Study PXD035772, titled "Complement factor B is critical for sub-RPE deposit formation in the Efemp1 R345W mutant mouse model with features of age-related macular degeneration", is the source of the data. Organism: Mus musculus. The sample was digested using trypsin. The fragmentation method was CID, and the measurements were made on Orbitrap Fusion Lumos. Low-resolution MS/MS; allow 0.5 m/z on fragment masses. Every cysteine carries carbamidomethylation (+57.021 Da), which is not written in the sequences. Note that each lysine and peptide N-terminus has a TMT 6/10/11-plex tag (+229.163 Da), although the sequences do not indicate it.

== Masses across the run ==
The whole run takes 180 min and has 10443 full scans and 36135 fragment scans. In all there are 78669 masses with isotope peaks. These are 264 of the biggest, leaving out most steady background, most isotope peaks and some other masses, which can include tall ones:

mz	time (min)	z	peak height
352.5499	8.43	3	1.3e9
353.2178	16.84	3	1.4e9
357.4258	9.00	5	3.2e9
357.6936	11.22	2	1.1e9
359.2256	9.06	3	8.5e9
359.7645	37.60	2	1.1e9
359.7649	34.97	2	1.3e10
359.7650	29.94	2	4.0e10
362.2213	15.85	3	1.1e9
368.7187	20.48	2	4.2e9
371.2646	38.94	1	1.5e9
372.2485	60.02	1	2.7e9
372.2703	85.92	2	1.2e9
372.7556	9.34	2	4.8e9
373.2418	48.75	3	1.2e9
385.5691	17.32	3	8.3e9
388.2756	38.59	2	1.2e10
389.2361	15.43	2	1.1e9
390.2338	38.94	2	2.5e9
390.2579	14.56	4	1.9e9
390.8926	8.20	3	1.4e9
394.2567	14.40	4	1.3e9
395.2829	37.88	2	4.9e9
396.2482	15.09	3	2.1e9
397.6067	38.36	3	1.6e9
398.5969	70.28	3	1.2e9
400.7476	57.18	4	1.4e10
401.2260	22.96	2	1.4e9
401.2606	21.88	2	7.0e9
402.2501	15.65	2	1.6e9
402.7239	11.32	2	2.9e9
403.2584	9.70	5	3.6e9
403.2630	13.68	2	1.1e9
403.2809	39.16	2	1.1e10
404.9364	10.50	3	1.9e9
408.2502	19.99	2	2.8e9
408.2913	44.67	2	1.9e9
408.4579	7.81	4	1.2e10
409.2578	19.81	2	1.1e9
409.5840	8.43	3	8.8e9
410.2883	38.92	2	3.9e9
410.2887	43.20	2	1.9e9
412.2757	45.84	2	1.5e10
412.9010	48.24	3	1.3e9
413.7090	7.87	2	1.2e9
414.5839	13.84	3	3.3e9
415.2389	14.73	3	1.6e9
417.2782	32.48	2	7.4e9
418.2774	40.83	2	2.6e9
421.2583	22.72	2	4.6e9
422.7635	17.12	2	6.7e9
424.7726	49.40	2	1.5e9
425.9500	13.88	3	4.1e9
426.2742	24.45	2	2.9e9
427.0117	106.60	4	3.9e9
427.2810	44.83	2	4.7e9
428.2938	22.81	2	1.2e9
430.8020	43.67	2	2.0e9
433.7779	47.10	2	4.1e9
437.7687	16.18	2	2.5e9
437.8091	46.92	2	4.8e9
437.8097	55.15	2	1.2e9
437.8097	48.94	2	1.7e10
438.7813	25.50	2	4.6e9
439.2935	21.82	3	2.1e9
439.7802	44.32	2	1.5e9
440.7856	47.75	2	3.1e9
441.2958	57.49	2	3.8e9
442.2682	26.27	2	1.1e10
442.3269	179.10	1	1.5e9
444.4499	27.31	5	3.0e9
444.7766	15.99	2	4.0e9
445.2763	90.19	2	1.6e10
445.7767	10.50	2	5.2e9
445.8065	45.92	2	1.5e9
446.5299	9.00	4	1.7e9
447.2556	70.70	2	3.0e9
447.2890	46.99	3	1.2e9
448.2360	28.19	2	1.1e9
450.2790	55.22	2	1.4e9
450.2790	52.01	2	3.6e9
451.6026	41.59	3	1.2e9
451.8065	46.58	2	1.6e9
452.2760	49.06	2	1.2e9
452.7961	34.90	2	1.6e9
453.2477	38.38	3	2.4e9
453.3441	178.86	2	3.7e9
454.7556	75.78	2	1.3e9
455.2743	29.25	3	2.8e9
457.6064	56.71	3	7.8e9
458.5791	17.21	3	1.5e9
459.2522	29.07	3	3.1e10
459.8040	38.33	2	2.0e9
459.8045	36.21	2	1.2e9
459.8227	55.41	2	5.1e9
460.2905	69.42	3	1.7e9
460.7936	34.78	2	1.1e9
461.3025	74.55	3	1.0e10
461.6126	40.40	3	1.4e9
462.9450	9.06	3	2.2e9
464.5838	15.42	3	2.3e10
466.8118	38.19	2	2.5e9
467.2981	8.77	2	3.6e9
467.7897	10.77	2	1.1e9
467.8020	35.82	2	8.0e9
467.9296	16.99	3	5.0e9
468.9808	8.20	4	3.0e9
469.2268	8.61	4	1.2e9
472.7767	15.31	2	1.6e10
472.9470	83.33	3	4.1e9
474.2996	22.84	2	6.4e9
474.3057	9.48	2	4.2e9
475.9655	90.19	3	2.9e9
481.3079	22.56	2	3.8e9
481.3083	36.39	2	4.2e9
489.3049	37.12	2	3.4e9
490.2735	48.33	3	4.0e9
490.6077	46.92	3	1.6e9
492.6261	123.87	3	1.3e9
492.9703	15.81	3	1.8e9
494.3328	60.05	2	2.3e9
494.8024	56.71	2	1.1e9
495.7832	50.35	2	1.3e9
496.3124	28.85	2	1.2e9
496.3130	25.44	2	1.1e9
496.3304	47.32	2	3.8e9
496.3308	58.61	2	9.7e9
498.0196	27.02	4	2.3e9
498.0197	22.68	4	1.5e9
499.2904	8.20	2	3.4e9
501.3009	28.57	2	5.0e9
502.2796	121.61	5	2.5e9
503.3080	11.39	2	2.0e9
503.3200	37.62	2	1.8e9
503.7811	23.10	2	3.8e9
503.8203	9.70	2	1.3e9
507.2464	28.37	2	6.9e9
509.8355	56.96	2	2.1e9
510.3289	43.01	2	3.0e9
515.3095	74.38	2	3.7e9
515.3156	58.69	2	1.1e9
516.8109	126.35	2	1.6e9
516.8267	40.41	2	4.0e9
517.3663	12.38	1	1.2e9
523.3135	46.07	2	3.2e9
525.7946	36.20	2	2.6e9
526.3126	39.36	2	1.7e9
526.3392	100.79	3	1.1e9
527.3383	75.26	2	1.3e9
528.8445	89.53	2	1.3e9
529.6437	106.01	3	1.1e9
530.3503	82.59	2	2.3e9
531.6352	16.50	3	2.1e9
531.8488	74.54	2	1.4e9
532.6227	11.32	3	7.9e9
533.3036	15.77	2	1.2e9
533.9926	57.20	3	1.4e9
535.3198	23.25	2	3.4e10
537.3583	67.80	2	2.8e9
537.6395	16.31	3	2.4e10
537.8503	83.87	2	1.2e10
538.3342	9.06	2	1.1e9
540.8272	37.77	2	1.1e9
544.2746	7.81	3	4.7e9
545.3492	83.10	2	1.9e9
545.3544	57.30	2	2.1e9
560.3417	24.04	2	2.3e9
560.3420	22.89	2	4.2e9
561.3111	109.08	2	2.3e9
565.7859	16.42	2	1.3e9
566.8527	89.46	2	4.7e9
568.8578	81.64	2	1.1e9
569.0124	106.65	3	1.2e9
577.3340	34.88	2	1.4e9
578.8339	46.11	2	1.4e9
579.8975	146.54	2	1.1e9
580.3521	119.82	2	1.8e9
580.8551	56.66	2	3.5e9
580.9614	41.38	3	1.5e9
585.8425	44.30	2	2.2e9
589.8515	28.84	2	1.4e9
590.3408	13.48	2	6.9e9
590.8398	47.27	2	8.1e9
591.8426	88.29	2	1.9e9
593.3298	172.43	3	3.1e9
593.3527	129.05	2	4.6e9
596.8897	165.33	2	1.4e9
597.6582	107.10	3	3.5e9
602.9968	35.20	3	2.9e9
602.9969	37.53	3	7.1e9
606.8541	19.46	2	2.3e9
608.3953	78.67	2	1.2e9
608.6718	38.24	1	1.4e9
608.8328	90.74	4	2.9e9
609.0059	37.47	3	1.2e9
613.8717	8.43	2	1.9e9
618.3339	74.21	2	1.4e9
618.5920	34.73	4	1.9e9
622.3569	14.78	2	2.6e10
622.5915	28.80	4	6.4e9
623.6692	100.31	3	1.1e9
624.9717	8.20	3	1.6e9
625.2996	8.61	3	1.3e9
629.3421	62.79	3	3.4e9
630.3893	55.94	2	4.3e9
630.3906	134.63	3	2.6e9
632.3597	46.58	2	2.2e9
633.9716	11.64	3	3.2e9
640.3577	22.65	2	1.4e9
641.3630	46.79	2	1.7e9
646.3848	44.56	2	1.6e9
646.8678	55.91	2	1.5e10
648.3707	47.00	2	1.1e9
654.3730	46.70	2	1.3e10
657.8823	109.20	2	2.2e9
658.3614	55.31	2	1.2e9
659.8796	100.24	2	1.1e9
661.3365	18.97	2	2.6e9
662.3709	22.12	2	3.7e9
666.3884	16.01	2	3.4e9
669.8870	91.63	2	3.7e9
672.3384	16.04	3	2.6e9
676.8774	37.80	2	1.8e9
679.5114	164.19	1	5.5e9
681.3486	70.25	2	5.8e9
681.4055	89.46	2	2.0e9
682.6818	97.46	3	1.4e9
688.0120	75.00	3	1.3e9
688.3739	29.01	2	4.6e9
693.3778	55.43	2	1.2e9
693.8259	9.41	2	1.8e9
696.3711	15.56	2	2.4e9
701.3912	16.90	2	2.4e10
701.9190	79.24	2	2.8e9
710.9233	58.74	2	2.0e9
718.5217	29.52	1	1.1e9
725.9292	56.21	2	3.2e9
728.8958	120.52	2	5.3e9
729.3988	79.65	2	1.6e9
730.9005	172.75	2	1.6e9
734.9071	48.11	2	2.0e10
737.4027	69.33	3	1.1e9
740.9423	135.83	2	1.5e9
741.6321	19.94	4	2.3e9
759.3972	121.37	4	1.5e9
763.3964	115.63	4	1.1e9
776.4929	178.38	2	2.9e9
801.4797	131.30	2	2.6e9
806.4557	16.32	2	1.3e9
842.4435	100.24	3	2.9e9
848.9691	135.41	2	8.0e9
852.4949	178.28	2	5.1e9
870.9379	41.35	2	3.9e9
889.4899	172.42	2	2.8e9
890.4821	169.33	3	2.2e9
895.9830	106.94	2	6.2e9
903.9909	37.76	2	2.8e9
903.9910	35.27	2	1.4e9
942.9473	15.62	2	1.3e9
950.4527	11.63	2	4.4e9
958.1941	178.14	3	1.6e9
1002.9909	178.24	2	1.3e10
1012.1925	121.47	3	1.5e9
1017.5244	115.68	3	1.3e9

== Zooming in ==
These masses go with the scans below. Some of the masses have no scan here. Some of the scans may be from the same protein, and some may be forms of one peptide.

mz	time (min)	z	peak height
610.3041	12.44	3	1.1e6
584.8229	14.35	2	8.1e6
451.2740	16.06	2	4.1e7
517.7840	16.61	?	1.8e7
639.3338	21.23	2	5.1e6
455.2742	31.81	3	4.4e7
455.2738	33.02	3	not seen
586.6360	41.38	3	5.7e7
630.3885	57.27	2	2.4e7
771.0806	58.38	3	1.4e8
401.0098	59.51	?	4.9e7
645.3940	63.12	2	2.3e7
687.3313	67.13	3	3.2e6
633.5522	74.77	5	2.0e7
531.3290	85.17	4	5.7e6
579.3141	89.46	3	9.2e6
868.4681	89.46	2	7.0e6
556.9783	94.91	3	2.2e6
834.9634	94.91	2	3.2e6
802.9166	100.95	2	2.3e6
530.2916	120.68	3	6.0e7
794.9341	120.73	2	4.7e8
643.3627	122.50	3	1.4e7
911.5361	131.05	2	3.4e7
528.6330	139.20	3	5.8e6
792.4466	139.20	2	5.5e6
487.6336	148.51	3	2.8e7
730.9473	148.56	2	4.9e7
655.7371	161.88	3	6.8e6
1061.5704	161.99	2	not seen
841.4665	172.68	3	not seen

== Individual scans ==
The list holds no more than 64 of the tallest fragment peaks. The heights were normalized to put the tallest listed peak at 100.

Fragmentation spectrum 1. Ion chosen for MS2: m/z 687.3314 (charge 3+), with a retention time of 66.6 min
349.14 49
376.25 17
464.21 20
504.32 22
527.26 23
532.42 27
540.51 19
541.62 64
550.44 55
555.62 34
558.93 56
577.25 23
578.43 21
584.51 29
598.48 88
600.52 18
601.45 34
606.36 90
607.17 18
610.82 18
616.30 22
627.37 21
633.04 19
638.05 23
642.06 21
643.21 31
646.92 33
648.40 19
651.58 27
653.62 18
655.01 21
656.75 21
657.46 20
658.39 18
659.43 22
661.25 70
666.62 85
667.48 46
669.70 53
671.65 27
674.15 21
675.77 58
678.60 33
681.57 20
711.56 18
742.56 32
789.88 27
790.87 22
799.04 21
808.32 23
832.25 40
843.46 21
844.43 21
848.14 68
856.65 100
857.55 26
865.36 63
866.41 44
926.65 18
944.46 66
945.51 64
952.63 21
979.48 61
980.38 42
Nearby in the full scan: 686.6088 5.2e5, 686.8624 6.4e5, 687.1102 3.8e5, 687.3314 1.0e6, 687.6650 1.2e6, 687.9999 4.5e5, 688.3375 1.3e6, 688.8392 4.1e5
Possible peptides:
* PQTTWTHNGCALDSSR 99%
From: Myosin-binding protein H-like (Mybphl, Q5FW53)
Explained peaks: 349.14 is y3+; 464.21 is y4+; 577.25 is y5+; 648.40 is y6+; 808.32 is y7+; 865.36 is y8+; 979.48 is y9+; 558.93 is y10++; 657.46 is b4+; 843.46 is b5+; 944.46 is b6+; 598.48 is b8++; 742.56 is b11++; 799.04 is b12++; 856.65 is b13++; 681.57 is precursor-H2O+++; 866.41 is y8+ isotope; 980.38 is y9+ isotope

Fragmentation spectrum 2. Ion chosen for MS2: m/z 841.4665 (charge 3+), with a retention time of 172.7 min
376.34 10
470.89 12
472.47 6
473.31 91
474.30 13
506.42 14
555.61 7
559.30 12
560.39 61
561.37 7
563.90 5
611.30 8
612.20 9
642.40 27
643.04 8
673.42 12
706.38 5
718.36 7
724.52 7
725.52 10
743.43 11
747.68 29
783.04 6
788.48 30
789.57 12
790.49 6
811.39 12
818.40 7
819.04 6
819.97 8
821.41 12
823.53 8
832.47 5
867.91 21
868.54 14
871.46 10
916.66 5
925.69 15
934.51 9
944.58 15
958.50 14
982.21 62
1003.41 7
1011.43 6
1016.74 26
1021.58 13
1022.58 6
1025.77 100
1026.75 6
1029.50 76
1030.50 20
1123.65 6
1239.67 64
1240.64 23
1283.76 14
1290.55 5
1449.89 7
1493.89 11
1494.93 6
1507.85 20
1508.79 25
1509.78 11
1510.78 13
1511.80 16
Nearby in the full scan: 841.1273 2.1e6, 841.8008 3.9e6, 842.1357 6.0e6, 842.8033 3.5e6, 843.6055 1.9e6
Possible peptides:
* AAENGAQSAPLPLEGVDISPK 99%
From: Peptidyl-prolyl cis-trans isomerase FKBP4 (Fkbp4, P30416)
Explained peaks: 376.34 is y1+; 560.39 is y3+; 673.42 is y4+; 788.48 is y5+; 944.58 is y7+; 1283.76 is y10+; 642.40 is y10++; 1493.89 is y12+; 747.68 is y12++; 783.04 is y13++; 743.43 is b6+; 871.46 is b7+; 958.50 is b8+; 1029.50 is b9+; 563.90 is b10++; 1239.67 is b11+; 1449.89 is b13+; 725.52 is b13++; 818.40 is b15++; 867.91 is b16++; 925.69 is b17++; 982.21 is b18++; 1025.77 is b19++; 611.30 is b11-H2O++; 916.66 is b17-H2O++; 1016.74 is b19-H2O++; 473.31 is y2+ or a3+; 561.37 is y3+ isotope; 789.57 is y5+ isotope; 1030.50 is b9+ isotope; 1240.64 is b11+ isotope; 1494.93 is y12+ isotope

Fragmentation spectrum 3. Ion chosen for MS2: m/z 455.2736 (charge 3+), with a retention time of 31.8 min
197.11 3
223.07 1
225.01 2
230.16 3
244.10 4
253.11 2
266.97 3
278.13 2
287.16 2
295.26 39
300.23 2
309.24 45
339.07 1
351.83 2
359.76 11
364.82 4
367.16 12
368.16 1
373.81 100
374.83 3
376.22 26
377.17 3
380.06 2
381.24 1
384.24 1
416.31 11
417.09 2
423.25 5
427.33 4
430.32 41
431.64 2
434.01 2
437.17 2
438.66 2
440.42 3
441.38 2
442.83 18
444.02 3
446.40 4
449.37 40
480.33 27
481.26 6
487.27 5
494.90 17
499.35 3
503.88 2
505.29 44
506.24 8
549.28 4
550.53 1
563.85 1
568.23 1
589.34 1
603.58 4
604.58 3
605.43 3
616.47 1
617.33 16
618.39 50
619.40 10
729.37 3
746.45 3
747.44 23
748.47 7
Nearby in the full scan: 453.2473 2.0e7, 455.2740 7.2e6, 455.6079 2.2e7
Possible peptides:
* HIHELEK 90%
From: Myosin-4 (Myh4, Q5SX39) (or a close relative)
Explained peaks: 376.22 is y1+; 505.29 is y2+; 618.39 is y3+; 747.44 is y4+; 442.83 is y5++; 499.35 is y6++; 367.16 is b1+; 480.33 is b2+; 617.33 is b3+; 309.24 is b3++; 746.45 is b4+; 373.81 is b4++; 430.32 is b5++; 494.90 is b6++; 487.27 is y2-H2O+; 449.37 is precursor-H2O+++; 368.16 is b1+ isotope; 377.17 is y1+ isotope; 481.26 is b2+ isotope; 506.24 is y2+ isotope; 619.40 is y3+ isotope; 748.47 is y4+ isotope

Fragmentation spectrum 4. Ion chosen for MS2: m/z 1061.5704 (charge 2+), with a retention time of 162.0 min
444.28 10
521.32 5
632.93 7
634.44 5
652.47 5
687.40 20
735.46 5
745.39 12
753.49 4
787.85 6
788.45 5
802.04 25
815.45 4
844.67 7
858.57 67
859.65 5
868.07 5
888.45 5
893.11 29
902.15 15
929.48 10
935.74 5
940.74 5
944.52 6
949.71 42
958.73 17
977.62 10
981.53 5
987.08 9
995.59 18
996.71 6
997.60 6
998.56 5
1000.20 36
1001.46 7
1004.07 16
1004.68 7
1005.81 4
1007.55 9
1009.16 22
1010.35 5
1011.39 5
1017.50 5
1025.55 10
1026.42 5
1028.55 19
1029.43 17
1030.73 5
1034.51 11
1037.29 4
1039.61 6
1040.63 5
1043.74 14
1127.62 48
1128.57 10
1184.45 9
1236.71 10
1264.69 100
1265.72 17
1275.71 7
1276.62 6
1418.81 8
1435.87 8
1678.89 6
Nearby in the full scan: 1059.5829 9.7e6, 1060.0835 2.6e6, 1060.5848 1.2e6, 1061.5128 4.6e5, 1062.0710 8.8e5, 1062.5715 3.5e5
Possible peptides:
* VDQDQNVVHPQLLSLTS 99%
From: Solute carrier family 12 member 5 (Slc12a5, Q91V14)
Explained peaks: 858.57 is y8+; 995.59 is y9+; 1435.87 is y13+; 1678.89 is y15+; 444.28 is b2+; 687.40 is b4+; 815.45 is b5+; 929.48 is b6+; 1028.55 is b7+; 1127.62 is b8+; 1264.69 is b9+; 745.39 is b11++; 802.04 is b12++; 902.15 is b14++; 958.73 is b15++; 1009.16 is b16++; 977.62 is y9-H2O+; 1418.81 is y13-NH3+; 888.45 is y16-H2O++; 1011.39 is b7-NH3+; 893.11 is b14-H2O++; 949.71 is b15-H2O++; 1000.20 is b16-H2O++; 1236.71 is a9+; 859.65 is y8+ isotope; 996.71 is y9+ isotope; 1128.57 is b8+ isotope; 1265.72 is b9+ isotope

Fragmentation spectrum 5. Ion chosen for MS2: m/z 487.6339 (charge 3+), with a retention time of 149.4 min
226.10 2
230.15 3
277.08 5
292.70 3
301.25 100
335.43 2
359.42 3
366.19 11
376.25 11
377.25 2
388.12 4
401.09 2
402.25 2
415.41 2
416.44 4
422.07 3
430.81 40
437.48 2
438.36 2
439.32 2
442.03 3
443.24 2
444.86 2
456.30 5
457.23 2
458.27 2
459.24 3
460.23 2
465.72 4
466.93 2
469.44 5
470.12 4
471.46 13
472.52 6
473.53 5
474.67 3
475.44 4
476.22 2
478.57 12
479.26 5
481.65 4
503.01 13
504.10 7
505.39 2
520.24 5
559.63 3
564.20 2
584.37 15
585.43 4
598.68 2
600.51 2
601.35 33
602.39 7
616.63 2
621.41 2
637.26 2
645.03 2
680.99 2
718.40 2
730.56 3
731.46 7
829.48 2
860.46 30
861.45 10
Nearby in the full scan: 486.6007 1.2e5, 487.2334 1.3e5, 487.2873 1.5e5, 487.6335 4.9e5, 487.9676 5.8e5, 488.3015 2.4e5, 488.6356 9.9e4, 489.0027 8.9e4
Possible peptides:
* LIQFEPQK 99%
From: Recoverin (Rcvrn, P34057)
Explained peaks: 376.25 is y1+; 601.35 is y3+; 301.25 is y3++; 503.01 is y6++; 456.30 is b2+; 584.37 is b3+; 731.46 is b4+; 860.46 is b5+; 430.81 is b5++; 479.26 is b6++; 366.19 is b4++ or y4++; 377.25 is y1+ isotope; 457.23 is b2+ isotope; 585.43 is b3+ isotope; 602.39 is y3+ isotope; 861.45 is b5+ isotope

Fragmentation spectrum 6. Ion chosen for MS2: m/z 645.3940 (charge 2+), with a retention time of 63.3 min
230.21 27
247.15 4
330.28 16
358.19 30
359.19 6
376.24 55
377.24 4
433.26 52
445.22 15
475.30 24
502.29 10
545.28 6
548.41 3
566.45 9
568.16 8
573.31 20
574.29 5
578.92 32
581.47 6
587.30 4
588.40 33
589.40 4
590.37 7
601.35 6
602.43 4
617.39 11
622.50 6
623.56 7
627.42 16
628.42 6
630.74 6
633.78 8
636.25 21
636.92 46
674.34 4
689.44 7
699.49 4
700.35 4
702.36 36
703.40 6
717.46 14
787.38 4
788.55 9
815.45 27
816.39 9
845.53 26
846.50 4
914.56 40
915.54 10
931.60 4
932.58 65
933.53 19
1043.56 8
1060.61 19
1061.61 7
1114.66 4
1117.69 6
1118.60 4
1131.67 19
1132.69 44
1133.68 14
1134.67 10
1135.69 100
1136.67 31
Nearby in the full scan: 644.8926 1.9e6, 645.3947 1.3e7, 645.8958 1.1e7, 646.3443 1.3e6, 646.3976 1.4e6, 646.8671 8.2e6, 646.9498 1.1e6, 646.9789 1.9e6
Possible peptides:
* QSGAELVK 99%
From: Ig-like domain-containing protein (Q9D8L4)
Explained peaks: 376.24 is y1+; 475.30 is y2+; 588.40 is y3+; 717.46 is y4+; 788.55 is y5+; 845.53 is y6+; 932.58 is y7+; 358.19 is b1+; 445.22 is b2+; 502.29 is b3+; 573.31 is b4+; 702.36 is b5+; 815.45 is b6+; 914.56 is b7+; 699.49 is y4-H2O+; 330.28 is a1+; 545.28 is a4+; 674.34 is a5+; 636.25 is precursor-H2O++; 377.24 is y1+ isotope; 574.29 is b4+ isotope; 589.40 is y3+ isotope; 703.40 is b5+ isotope; 816.39 is b6+ isotope; 846.50 is y6+ isotope; 933.53 is y7+ isotope

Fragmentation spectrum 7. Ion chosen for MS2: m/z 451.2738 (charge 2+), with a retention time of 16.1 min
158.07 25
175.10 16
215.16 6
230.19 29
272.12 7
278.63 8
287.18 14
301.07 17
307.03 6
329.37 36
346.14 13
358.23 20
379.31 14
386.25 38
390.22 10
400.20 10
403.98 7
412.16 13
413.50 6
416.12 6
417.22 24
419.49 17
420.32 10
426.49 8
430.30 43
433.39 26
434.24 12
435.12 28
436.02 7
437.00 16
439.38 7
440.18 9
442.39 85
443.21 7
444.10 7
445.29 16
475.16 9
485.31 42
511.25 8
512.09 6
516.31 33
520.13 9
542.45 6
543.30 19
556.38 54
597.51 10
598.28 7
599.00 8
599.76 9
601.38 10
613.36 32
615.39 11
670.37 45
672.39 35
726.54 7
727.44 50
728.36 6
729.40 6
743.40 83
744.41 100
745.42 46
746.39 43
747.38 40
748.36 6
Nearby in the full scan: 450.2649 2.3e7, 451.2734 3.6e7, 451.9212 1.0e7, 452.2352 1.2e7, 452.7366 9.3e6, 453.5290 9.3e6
Possible peptides:
* GVVAGGGR 99%
From: Large ribosomal subunit protein uL2 (Rpl8, P62918)
Explained peaks: 175.10 is y1+; 346.14 is y4+; 417.22 is y5+; 516.31 is y6+; 615.39 is y7+; 287.18 is b1+; 386.25 is b2+; 485.31 is b3+; 556.38 is b4+; 613.36 is b5+; 670.37 is b6+; 727.44 is b7+; 158.07 is y1-NH3+; 215.16 is y2-NH3+; 272.12 is y3-NH3+; 400.20 is y5-NH3+; 358.23 is a2+; 442.39 is precursor-H2O++; 728.36 is b7+ isotope

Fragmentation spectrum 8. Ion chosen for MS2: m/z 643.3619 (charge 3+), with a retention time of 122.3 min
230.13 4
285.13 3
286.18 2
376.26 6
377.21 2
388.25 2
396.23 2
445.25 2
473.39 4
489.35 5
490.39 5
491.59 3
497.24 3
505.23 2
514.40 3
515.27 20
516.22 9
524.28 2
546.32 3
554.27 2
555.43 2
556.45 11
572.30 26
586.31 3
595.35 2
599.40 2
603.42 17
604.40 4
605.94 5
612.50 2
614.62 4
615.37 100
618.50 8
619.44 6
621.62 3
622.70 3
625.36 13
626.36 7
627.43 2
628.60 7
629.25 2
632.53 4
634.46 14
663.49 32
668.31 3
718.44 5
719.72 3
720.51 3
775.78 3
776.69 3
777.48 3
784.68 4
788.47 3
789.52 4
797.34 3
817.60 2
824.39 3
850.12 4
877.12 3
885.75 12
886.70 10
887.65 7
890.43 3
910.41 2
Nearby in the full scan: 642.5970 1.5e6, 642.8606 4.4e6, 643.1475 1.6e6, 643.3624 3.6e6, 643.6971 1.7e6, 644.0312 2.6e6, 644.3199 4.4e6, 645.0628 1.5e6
Possible peptides: no peptide assigned

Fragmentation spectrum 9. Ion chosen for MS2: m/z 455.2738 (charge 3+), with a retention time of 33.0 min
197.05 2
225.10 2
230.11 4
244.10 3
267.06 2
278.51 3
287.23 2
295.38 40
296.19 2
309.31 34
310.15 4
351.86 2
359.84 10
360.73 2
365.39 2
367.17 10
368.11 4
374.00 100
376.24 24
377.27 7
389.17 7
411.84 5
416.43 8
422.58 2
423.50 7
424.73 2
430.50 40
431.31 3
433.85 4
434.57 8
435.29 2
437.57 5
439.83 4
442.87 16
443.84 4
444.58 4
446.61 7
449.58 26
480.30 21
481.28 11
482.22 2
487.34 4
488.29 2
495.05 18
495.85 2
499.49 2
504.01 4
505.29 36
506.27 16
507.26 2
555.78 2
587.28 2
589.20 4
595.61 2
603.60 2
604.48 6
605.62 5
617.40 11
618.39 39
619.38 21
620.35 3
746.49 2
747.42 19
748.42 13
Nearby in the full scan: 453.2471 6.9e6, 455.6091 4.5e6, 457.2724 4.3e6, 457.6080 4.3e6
The same precursor as scan 3. Recurring here: scan 3's b3++, b5++, b6++, y1+, y2+, y3+, y4+ and y5++.
Possible peptides:
* HIHELEK 85%
* none of these 15%
From: Myosin-4 (Myh4, Q5SX39) (or a close relative)
Explained peaks: 376.24 is y1+; 505.29 is y2+; 618.39 is y3+; 747.42 is y4+; 442.87 is y5++; 367.17 is b1+; 480.30 is b2+; 617.40 is b3+; 309.31 is b3++; 430.50 is b5++; 495.05 is b6++; 487.34 is y2-H2O+; 374.00 is b4++ or y4++; 449.58 is precursor-H2O+++; 377.27 is y1+ isotope; 506.27 is y2+ isotope

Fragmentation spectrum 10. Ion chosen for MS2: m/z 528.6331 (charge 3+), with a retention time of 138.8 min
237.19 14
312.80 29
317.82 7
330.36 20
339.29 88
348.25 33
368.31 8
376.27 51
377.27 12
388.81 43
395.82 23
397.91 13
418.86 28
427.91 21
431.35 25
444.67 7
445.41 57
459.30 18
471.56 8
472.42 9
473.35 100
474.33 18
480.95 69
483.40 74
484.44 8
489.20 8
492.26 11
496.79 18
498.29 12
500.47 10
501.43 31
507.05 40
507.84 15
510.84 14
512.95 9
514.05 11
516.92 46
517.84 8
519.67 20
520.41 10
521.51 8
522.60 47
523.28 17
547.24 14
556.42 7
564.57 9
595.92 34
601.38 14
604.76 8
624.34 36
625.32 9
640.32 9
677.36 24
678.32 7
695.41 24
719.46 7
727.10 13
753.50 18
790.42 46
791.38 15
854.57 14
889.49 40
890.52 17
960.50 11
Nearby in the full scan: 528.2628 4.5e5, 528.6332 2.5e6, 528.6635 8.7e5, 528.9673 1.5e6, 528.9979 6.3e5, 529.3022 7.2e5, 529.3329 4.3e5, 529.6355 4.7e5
Possible peptides:
* AW(kyn)DIAVATM(ox)K 85%
* none of these 15%
From: Peptidyl-prolyl cis-trans isomerase FKBP4 (Fkbp4, P30416)
Explained peaks: 376.27 is y1+; 523.28 is y2+; 624.34 is y3+; 312.80 is y3++; 695.41 is y4+; 348.25 is y4++; 397.91 is y5++; 547.24 is y8++; 719.46 is b4+; 790.42 is b5+; 395.82 is b5++; 889.49 is b6+; 445.41 is b6++; 960.50 is b7+; 480.95 is b7++; 604.76 is b9++; 677.36 is y4-H2O+; 595.92 is b9-H2O++; 377.27 is y1+ isotope; 625.32 is y3+ isotope; 791.38 is b5+ isotope; 890.52 is b6+ isotope

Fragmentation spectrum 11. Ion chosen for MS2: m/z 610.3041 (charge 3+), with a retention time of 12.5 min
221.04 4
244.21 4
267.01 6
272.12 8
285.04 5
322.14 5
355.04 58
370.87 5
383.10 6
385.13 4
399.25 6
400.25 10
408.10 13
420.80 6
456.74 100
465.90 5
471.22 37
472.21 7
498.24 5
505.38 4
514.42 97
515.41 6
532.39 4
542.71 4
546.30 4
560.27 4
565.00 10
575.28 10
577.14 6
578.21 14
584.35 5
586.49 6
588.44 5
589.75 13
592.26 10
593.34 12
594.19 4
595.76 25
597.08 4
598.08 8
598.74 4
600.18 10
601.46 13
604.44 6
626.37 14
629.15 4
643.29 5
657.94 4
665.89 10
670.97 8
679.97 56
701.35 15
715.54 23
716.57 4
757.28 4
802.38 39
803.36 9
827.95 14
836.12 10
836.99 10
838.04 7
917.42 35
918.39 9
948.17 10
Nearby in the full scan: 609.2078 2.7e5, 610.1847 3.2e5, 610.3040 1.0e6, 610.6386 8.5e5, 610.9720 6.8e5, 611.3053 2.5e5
Possible peptides:
* REQPGDDTTEAPQR 99%
From: Protein OS-9 (Os9, Q8K2C7)
Explained peaks: 400.25 is y3+; 471.22 is y4+; 600.18 is y5+; 701.35 is y6+; 802.38 is y7+; 917.42 is y8+; 657.94 is y12++; 643.29 is b3+; 322.14 is b3++; 399.25 is b5++; 456.74 is b6++; 514.42 is b7++; 565.00 is b8++; 679.97 is b10++; 715.54 is b11++; 827.95 is b13++; 498.24 is b2-NH3+; 626.37 is b3-NH3+; 472.21 is y4+ isotope; 803.36 is y7+ isotope; 918.39 is y8+ isotope

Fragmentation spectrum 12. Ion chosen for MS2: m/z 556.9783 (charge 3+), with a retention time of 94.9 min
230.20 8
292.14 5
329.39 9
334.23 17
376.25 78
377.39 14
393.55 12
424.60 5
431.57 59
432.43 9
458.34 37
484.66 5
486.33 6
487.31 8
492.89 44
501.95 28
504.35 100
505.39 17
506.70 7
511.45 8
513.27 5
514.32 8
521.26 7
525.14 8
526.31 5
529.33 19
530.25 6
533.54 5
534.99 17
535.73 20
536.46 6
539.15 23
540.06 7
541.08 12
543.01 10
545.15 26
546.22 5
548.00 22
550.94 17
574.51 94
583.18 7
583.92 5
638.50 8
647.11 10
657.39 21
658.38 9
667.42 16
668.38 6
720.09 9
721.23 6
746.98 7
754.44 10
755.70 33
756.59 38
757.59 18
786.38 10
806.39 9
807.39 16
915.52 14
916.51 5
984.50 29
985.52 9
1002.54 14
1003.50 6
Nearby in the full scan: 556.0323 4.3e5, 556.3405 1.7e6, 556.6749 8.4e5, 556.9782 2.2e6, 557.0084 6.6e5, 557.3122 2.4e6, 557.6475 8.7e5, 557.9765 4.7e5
Possible peptides:
* VSLQEESYQK 99%
From: Phosphodiesterase (Pde4b, B1AWC9)
Explained peaks: 376.25 is y1+; 504.35 is y2+; 667.42 is y3+; 334.23 is y3++; 754.44 is y4+; 506.70 is y6++; 529.33 is b3+; 657.39 is b4+; 786.38 is b5+; 915.52 is b6+; 458.34 is b6++; 1002.54 is b7+; 501.95 is b7++; 486.33 is y2-H2O+; 487.31 is y2-NH3+; 984.50 is b7-H2O+; 492.89 is b7-H2O++; 574.51 is b8-H2O++; 638.50 is b9-H2O++; 550.94 is precursor-H2O+++; 377.39 is y1+ isotope; 505.39 is y2+ isotope; 530.25 is b3+ isotope; 658.38 is b4+ isotope; 668.38 is y3+ isotope; 916.51 is b6+ isotope; 985.52 is b7-H2O+ isotope; 1003.50 is b7+ isotope

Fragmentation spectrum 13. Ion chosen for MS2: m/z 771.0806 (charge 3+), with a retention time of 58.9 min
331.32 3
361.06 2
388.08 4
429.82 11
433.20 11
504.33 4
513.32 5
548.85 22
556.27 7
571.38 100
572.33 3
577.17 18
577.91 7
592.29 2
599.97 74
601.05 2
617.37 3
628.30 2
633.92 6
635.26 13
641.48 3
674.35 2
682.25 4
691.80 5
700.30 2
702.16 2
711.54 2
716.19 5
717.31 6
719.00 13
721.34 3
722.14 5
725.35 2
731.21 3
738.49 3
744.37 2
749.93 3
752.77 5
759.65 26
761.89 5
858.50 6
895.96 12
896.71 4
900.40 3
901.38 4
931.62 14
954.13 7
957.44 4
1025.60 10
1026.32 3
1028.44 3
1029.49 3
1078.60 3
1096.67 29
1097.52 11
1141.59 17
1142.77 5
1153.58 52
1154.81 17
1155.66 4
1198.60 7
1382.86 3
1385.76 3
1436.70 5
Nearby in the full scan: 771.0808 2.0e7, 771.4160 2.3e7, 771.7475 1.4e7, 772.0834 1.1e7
Possible peptides: none found

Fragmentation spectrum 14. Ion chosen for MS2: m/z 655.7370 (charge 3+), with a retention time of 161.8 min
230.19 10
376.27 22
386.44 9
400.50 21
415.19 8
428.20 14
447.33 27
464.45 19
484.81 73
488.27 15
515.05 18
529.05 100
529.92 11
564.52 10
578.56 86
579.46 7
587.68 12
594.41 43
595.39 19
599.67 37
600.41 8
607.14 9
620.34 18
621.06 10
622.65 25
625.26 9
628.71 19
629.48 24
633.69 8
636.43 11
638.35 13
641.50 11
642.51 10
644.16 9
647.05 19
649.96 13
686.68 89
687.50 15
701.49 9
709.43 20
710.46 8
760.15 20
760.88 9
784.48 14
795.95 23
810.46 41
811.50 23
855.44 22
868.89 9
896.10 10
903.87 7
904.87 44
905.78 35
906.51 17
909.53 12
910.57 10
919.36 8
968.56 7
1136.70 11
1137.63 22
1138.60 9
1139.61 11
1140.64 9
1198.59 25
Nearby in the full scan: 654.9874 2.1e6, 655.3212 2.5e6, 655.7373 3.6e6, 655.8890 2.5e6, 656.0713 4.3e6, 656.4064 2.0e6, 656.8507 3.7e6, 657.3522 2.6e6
Possible peptides:
* KLVQEVTDFAK 99%
From: Albumin (Alb, P07724)
Explained peaks: 376.27 is y1+; 447.33 is y2+; 594.41 is y3+; 709.43 is y4+; 810.46 is y5+; 909.53 is y6+; 633.69 is y9++; 400.50 is b3++; 464.45 is b4++; 529.05 is b5++; 578.56 is b6++; 686.68 is b8++; 760.15 is b9++; 795.95 is b10++; 649.96 is precursor-H2O+++; 595.39 is y3+ isotope; 710.46 is y4+ isotope; 811.50 is y5+ isotope

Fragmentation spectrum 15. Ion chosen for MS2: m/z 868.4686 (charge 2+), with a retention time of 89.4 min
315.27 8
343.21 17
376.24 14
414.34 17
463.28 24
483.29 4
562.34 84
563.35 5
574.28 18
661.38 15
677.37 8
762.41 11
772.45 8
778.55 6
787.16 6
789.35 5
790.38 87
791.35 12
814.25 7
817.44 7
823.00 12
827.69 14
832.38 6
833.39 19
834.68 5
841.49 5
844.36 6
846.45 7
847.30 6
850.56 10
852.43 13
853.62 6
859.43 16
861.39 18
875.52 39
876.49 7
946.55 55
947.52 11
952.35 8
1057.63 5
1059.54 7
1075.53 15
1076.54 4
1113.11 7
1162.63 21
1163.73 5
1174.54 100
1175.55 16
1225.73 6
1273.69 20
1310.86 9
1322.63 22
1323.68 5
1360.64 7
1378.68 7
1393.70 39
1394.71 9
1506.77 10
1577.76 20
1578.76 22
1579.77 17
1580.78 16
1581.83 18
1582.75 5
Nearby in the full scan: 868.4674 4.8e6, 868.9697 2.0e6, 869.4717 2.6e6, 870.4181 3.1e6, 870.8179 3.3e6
Possible peptides:
* LACSEAPTDVSK 99%
From: 182 kDa tankyrase-1-binding protein (Tnks1bp1, P58871)
Explained peaks: 376.24 is y1+; 463.28 is y2+; 562.34 is y3+; 677.37 is y4+; 778.55 is y5+; 875.52 is y6+; 946.55 is y7+; 1075.53 is y8+; 1162.63 is y9+; 1322.63 is y10+; 1393.70 is y11+; 343.21 is b1+; 414.34 is b2+; 574.28 is b3+; 661.38 is b4+; 790.38 is b5+; 861.39 is b6+; 1059.54 is b8+; 1174.54 is b9+; 1273.69 is b10+; 1360.64 is b11+; 1057.63 is y8-H2O+; 772.45 is b5-H2O+; 844.36 is b6-NH3+; 315.27 is a1+; 762.41 is a5+; 833.39 is a6+; 859.43 is precursor-H2O++; 563.35 is y3+ isotope; 791.35 is b5+ isotope; 876.49 is y6+ isotope; 947.52 is y7+ isotope; 1076.54 is y8+ isotope; 1163.73 is y9+ isotope; 1175.55 is b9+ isotope; 1323.68 is y10+ isotope; 1394.71 is y11+ isotope

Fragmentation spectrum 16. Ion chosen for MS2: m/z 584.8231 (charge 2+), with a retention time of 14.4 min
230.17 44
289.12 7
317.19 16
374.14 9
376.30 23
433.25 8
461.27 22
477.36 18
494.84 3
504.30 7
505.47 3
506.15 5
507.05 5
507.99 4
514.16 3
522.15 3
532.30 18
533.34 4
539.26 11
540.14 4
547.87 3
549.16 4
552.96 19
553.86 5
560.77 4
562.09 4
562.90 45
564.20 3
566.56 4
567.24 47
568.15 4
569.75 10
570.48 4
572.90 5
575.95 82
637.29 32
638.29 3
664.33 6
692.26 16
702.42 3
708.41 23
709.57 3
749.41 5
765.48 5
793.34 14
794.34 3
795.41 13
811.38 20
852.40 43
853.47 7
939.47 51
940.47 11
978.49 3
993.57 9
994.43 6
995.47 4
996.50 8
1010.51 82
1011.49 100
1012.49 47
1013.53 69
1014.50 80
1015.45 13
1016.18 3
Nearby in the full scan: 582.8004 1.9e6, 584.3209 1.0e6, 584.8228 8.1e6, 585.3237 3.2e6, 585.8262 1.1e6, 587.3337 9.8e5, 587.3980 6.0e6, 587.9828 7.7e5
Possible peptides:
* SGSACTK 99%
From: G-protein-signaling modulator 2 (Gpsm2, Q8VDU0)
Explained peaks: 376.30 is y1+; 477.36 is y2+; 637.29 is y3+; 708.41 is y4+; 795.41 is y5+; 852.40 is y6+; 317.19 is b1+; 374.14 is b2+; 461.27 is b3+; 532.30 is b4+; 692.26 is b5+; 793.34 is b6+; 289.12 is a1+; 433.25 is a3+; 504.30 is a4+; 664.33 is a5+; 575.95 is precursor-H2O++; 533.34 is b4+ isotope; 638.29 is y3+ isotope; 709.57 is y4+ isotope; 794.34 is b6+ isotope; 853.47 is y6+ isotope

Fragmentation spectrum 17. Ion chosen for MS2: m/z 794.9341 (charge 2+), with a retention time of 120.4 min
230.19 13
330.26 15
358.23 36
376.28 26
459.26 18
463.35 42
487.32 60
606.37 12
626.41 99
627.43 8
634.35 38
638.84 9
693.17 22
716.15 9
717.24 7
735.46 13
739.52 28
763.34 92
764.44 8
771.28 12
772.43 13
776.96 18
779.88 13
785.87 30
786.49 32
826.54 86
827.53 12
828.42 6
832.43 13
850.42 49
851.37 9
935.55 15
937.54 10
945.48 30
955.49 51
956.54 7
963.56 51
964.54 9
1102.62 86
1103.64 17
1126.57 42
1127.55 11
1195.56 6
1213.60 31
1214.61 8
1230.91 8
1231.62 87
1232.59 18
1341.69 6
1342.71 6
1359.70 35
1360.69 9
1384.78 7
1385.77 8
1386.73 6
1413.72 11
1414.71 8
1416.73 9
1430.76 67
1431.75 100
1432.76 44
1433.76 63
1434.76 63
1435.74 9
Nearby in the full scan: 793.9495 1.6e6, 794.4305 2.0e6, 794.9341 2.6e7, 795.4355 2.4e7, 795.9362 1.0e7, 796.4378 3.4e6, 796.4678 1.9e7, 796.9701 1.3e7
Possible peptides:
* QEFESIYSK 99%
From: Recoverin (Rcvrn, P34057)
Explained peaks: 376.28 is y1+; 463.35 is y2+; 626.41 is y3+; 739.52 is y4+; 826.54 is y5+; 955.49 is y6+; 1102.62 is y7+; 1231.62 is y8+; 358.23 is b1+; 487.32 is b2+; 634.35 is b3+; 763.34 is b4+; 850.42 is b5+; 963.56 is b6+; 1126.57 is b7+; 1213.60 is b8+; 937.54 is y6-H2O+; 832.43 is b5-H2O+; 945.48 is b6-H2O+; 1195.56 is b8-H2O+; 330.26 is a1+; 459.26 is a2+; 606.37 is a3+; 935.55 is a6+; 785.87 is precursor-H2O++; 627.43 is y3+ isotope; 764.44 is b4+ isotope; 827.53 is y5+ isotope; 851.37 is b5+ isotope; 956.54 is y6+ isotope; 964.54 is b6+ isotope; 1103.64 is y7+ isotope; 1127.55 is b7+ isotope; 1232.59 is y8+ isotope

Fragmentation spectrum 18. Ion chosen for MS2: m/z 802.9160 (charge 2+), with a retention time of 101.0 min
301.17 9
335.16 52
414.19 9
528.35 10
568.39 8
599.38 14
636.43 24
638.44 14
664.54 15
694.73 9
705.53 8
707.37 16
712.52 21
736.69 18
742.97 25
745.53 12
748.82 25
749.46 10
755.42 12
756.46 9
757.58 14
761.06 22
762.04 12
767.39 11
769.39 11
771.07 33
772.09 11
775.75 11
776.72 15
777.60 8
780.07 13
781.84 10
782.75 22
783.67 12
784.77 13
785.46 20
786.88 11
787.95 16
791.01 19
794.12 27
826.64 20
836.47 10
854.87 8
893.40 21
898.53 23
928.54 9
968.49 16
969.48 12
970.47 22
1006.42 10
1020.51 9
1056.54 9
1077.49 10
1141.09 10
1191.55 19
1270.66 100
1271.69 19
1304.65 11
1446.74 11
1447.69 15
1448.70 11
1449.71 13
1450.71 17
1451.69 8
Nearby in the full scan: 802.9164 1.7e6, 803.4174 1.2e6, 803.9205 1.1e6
Possible peptides:
* AINALGEASVDCR 99%
From: Myosin-binding protein H-like (Mybphl, Q5FW53)
Explained peaks: 335.16 is y2+; 636.43 is y5+; 707.37 is y6+; 836.47 is y7+; 893.40 is y8+; 1006.42 is y9+; 1077.49 is y10+; 1191.55 is y11+; 1304.65 is y12+; 301.17 is b1+; 414.19 is b2+; 528.35 is b3+; 599.38 is b4+; 712.52 is b5+; 769.39 is b6+; 898.53 is b7+; 1056.54 is b9+; 1270.66 is b11+; 794.12 is precursor-H2O++; 1271.69 is b11+ isotope

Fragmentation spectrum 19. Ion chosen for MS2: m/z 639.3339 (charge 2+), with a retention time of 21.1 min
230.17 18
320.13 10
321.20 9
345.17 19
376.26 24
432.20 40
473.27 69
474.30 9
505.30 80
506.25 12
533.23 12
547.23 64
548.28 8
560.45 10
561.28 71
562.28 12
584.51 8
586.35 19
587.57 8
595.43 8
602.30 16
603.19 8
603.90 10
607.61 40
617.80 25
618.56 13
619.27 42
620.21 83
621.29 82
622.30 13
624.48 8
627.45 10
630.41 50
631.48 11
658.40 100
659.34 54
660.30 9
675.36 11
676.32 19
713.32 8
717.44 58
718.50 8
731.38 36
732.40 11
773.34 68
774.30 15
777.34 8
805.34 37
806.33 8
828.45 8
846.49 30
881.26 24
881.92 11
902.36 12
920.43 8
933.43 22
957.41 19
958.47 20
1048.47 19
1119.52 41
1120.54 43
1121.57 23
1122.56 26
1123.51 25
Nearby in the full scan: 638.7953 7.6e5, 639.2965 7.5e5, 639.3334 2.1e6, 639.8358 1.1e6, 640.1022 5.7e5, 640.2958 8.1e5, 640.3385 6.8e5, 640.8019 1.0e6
Possible peptides:
* DSEPDEK 99%
From: Zinc finger protein 638 (Znf638, Q61464)
Explained peaks: 376.26 is y1+; 505.30 is y2+; 620.21 is y3+; 717.44 is y4+; 846.49 is y5+; 933.43 is y6+; 345.17 is b1+; 432.20 is b2+; 561.28 is b3+; 658.40 is b4+; 773.34 is b5+; 902.36 is b6+; 602.30 is y3-H2O+; 828.45 is y5-H2O+; 533.23 is a3+; 630.41 is precursor-H2O++; 506.25 is y2+ isotope; 562.28 is b3+ isotope; 603.19 is y3-H2O+ isotope; 659.34 is b4+ isotope; 718.50 is y4+ isotope; 774.30 is b5+ isotope

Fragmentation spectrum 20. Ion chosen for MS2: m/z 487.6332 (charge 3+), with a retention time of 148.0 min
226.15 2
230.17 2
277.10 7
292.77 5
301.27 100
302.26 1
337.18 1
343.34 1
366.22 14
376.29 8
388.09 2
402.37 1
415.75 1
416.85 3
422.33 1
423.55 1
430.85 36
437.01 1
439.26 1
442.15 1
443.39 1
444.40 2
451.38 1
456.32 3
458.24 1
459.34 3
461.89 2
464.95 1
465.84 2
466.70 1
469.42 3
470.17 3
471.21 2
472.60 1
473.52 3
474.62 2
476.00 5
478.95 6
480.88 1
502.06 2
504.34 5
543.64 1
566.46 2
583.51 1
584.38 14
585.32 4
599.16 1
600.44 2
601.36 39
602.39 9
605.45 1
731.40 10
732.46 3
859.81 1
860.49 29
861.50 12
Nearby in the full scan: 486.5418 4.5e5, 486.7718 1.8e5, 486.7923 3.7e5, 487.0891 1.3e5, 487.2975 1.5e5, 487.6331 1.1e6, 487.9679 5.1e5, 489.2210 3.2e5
The same precursor as scan 5. The peaks in common include scan 5's b2+, b3+, b4+, b5+, b5++, y1+, y3+ and y3++.
Possible peptides:
* LIQFEPQK 99%
From: Recoverin (Rcvrn, P34057)
Explained peaks: 376.29 is y1+; 504.34 is y2+; 601.36 is y3+; 301.27 is y3++; 456.32 is b2+; 584.38 is b3+; 731.40 is b4+; 860.49 is b5+; 430.85 is b5++; 585.32 is b3+ isotope; 602.39 is y3+ isotope; 732.46 is b4+ isotope; 861.50 is b5+ isotope

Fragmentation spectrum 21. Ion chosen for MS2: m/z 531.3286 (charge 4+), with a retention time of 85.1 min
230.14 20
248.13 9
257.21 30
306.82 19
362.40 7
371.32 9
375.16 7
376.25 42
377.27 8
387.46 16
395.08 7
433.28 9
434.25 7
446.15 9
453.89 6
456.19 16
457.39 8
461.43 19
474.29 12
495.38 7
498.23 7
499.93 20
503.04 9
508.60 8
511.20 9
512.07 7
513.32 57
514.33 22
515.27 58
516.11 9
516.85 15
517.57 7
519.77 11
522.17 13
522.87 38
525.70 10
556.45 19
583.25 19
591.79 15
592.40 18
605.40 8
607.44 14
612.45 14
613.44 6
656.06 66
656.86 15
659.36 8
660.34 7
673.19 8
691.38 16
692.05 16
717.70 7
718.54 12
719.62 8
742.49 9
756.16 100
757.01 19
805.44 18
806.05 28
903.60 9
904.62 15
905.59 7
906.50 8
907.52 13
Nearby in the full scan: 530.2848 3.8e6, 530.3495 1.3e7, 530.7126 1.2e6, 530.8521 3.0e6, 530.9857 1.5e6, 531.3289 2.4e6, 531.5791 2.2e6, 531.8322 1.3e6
Possible peptides:
* SVKPQLAQAEVHK 99%
From: LSM14A mRNA processing body assembly factor (Lsm14a, F6X2V9)
Explained peaks: 376.25 is y1+; 513.32 is y2+; 612.45 is y3+; 306.82 is y3++; 903.60 is y12++; 387.46 is b3++; 499.93 is b5++; 556.45 is b6++; 591.79 is b7++; 656.06 is b8++; 691.38 is b9++; 756.16 is b10++; 805.44 is b11++; 495.38 is y2-H2O+; 377.27 is y1+ isotope; 514.33 is y2+ isotope; 613.44 is y3+ isotope

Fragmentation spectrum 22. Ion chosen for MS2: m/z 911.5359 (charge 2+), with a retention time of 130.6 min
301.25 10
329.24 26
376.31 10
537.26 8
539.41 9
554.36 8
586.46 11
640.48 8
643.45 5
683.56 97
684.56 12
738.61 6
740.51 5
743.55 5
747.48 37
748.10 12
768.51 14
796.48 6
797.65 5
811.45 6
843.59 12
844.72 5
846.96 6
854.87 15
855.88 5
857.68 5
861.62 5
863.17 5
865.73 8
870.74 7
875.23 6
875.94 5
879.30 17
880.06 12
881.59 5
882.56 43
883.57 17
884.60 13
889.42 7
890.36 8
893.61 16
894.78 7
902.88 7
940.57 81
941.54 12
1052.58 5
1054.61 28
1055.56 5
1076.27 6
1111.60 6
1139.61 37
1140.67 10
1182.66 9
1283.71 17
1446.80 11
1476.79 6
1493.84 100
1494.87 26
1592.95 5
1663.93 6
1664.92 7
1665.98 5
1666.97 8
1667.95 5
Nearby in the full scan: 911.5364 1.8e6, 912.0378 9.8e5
Possible peptides:
* VPITQNPCPPLK 99%
From: Ig-like domain-containing protein (Q9D8L4)
Explained peaks: 376.31 is y1+; 586.46 is y3+; 683.56 is y4+; 843.59 is y5+; 940.57 is y6+; 1054.61 is y7+; 1182.66 is y8+; 1283.71 is y9+; 1493.84 is y11+; 747.48 is y11++; 329.24 is b1+; 539.41 is b3+; 640.48 is b4+; 768.51 is b5+; 882.56 is b6+; 1139.61 is b8+; 1446.80 is b11+; 1476.79 is y11-NH3+; 301.25 is a1+; 740.51 is a5+; 1111.60 is a8+; 684.56 is y4+ isotope; 844.72 is y5+ isotope; 883.57 is b6+ isotope; 941.54 is y6+ isotope; 1055.56 is y7+ isotope; 1140.67 is b8+ isotope; 1494.87 is y11+ isotope

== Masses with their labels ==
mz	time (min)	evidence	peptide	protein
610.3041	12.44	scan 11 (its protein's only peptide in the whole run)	REQPGDDTTEAPQR	Os9 (rests on one peptide)
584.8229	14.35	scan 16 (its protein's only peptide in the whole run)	SGSACTK	Gpsm2 (rests on one peptide)
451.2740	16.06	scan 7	GVVAGGGR	Rpl8
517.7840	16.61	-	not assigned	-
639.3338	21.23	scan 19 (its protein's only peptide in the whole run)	DSEPDEK	Znf638 (rests on one peptide)
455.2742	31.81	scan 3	HIHELEK	Myh4 (or a close relative)
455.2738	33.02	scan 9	HIHELEK	Myh4 (or a close relative)
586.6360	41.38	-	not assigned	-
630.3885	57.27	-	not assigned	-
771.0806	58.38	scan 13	not assigned	-
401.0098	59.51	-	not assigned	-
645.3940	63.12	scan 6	QSGAELVK	Ig-like domain-containing protein (Q9D8L4)
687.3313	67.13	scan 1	PQTTWTHNGCALDSSR	Mybphl
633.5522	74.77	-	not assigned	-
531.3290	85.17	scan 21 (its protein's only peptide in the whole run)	SVKPQLAQAEVHK	Lsm14a (rests on one peptide)
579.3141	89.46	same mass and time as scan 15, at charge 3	LACSEAPTDVSK	Tnks1bp1
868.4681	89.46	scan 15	LACSEAPTDVSK	Tnks1bp1
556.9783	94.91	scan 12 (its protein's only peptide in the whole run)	VSLQEESYQK	Pde4b (rests on one peptide)
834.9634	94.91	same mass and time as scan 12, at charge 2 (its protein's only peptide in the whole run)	VSLQEESYQK	Pde4b (rests on one peptide)
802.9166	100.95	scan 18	AINALGEASVDCR	Mybphl
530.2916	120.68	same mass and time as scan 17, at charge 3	QEFESIYSK	Rcvrn
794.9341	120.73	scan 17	QEFESIYSK	Rcvrn
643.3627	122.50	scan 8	not assigned	-
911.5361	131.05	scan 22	VPITQNPCPPLK	Ig-like domain-containing protein (Q9D8L4)
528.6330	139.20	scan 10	AW(kyn)DIAVATM(ox)K	Fkbp4
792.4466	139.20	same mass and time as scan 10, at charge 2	AW(kyn)DIAVATM(ox)K	Fkbp4
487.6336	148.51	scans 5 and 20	LIQFEPQK	Rcvrn
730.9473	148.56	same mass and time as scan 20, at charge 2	LIQFEPQK	Rcvrn
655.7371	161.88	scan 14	KLVQEVTDFAK	Alb
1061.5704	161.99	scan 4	VDQDQNVVHPQLLSLTS	Slc12a5
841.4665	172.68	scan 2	AAENGAQSAPLPLEGVDISPK	Fkbp4

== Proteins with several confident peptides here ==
- Scans 1 and 18: 2 peptides of Myosin-binding protein H-like (Mybphl, Q5FW53). These scans cover residues 84-99 and 336-348 of its 355 residues.
- Scans 2 and 10: 2 peptides of Peptidyl-prolyl cis-trans isomerase FKBP4 (Fkbp4, P30416). These scans cover residues 8-28 and 89-98 of its 458 residues.
- Scans 5, 17 and 20: 2 peptides of Recoverin (Rcvrn, P34057). These scans cover residues 47-55 and 185-192 of its 202 residues.
- Scans 6 and 22: 2 peptides of Ig-like domain-containing protein (Q9D8L4). These scans cover residues 25-32 and 239-250 of its 473 residues.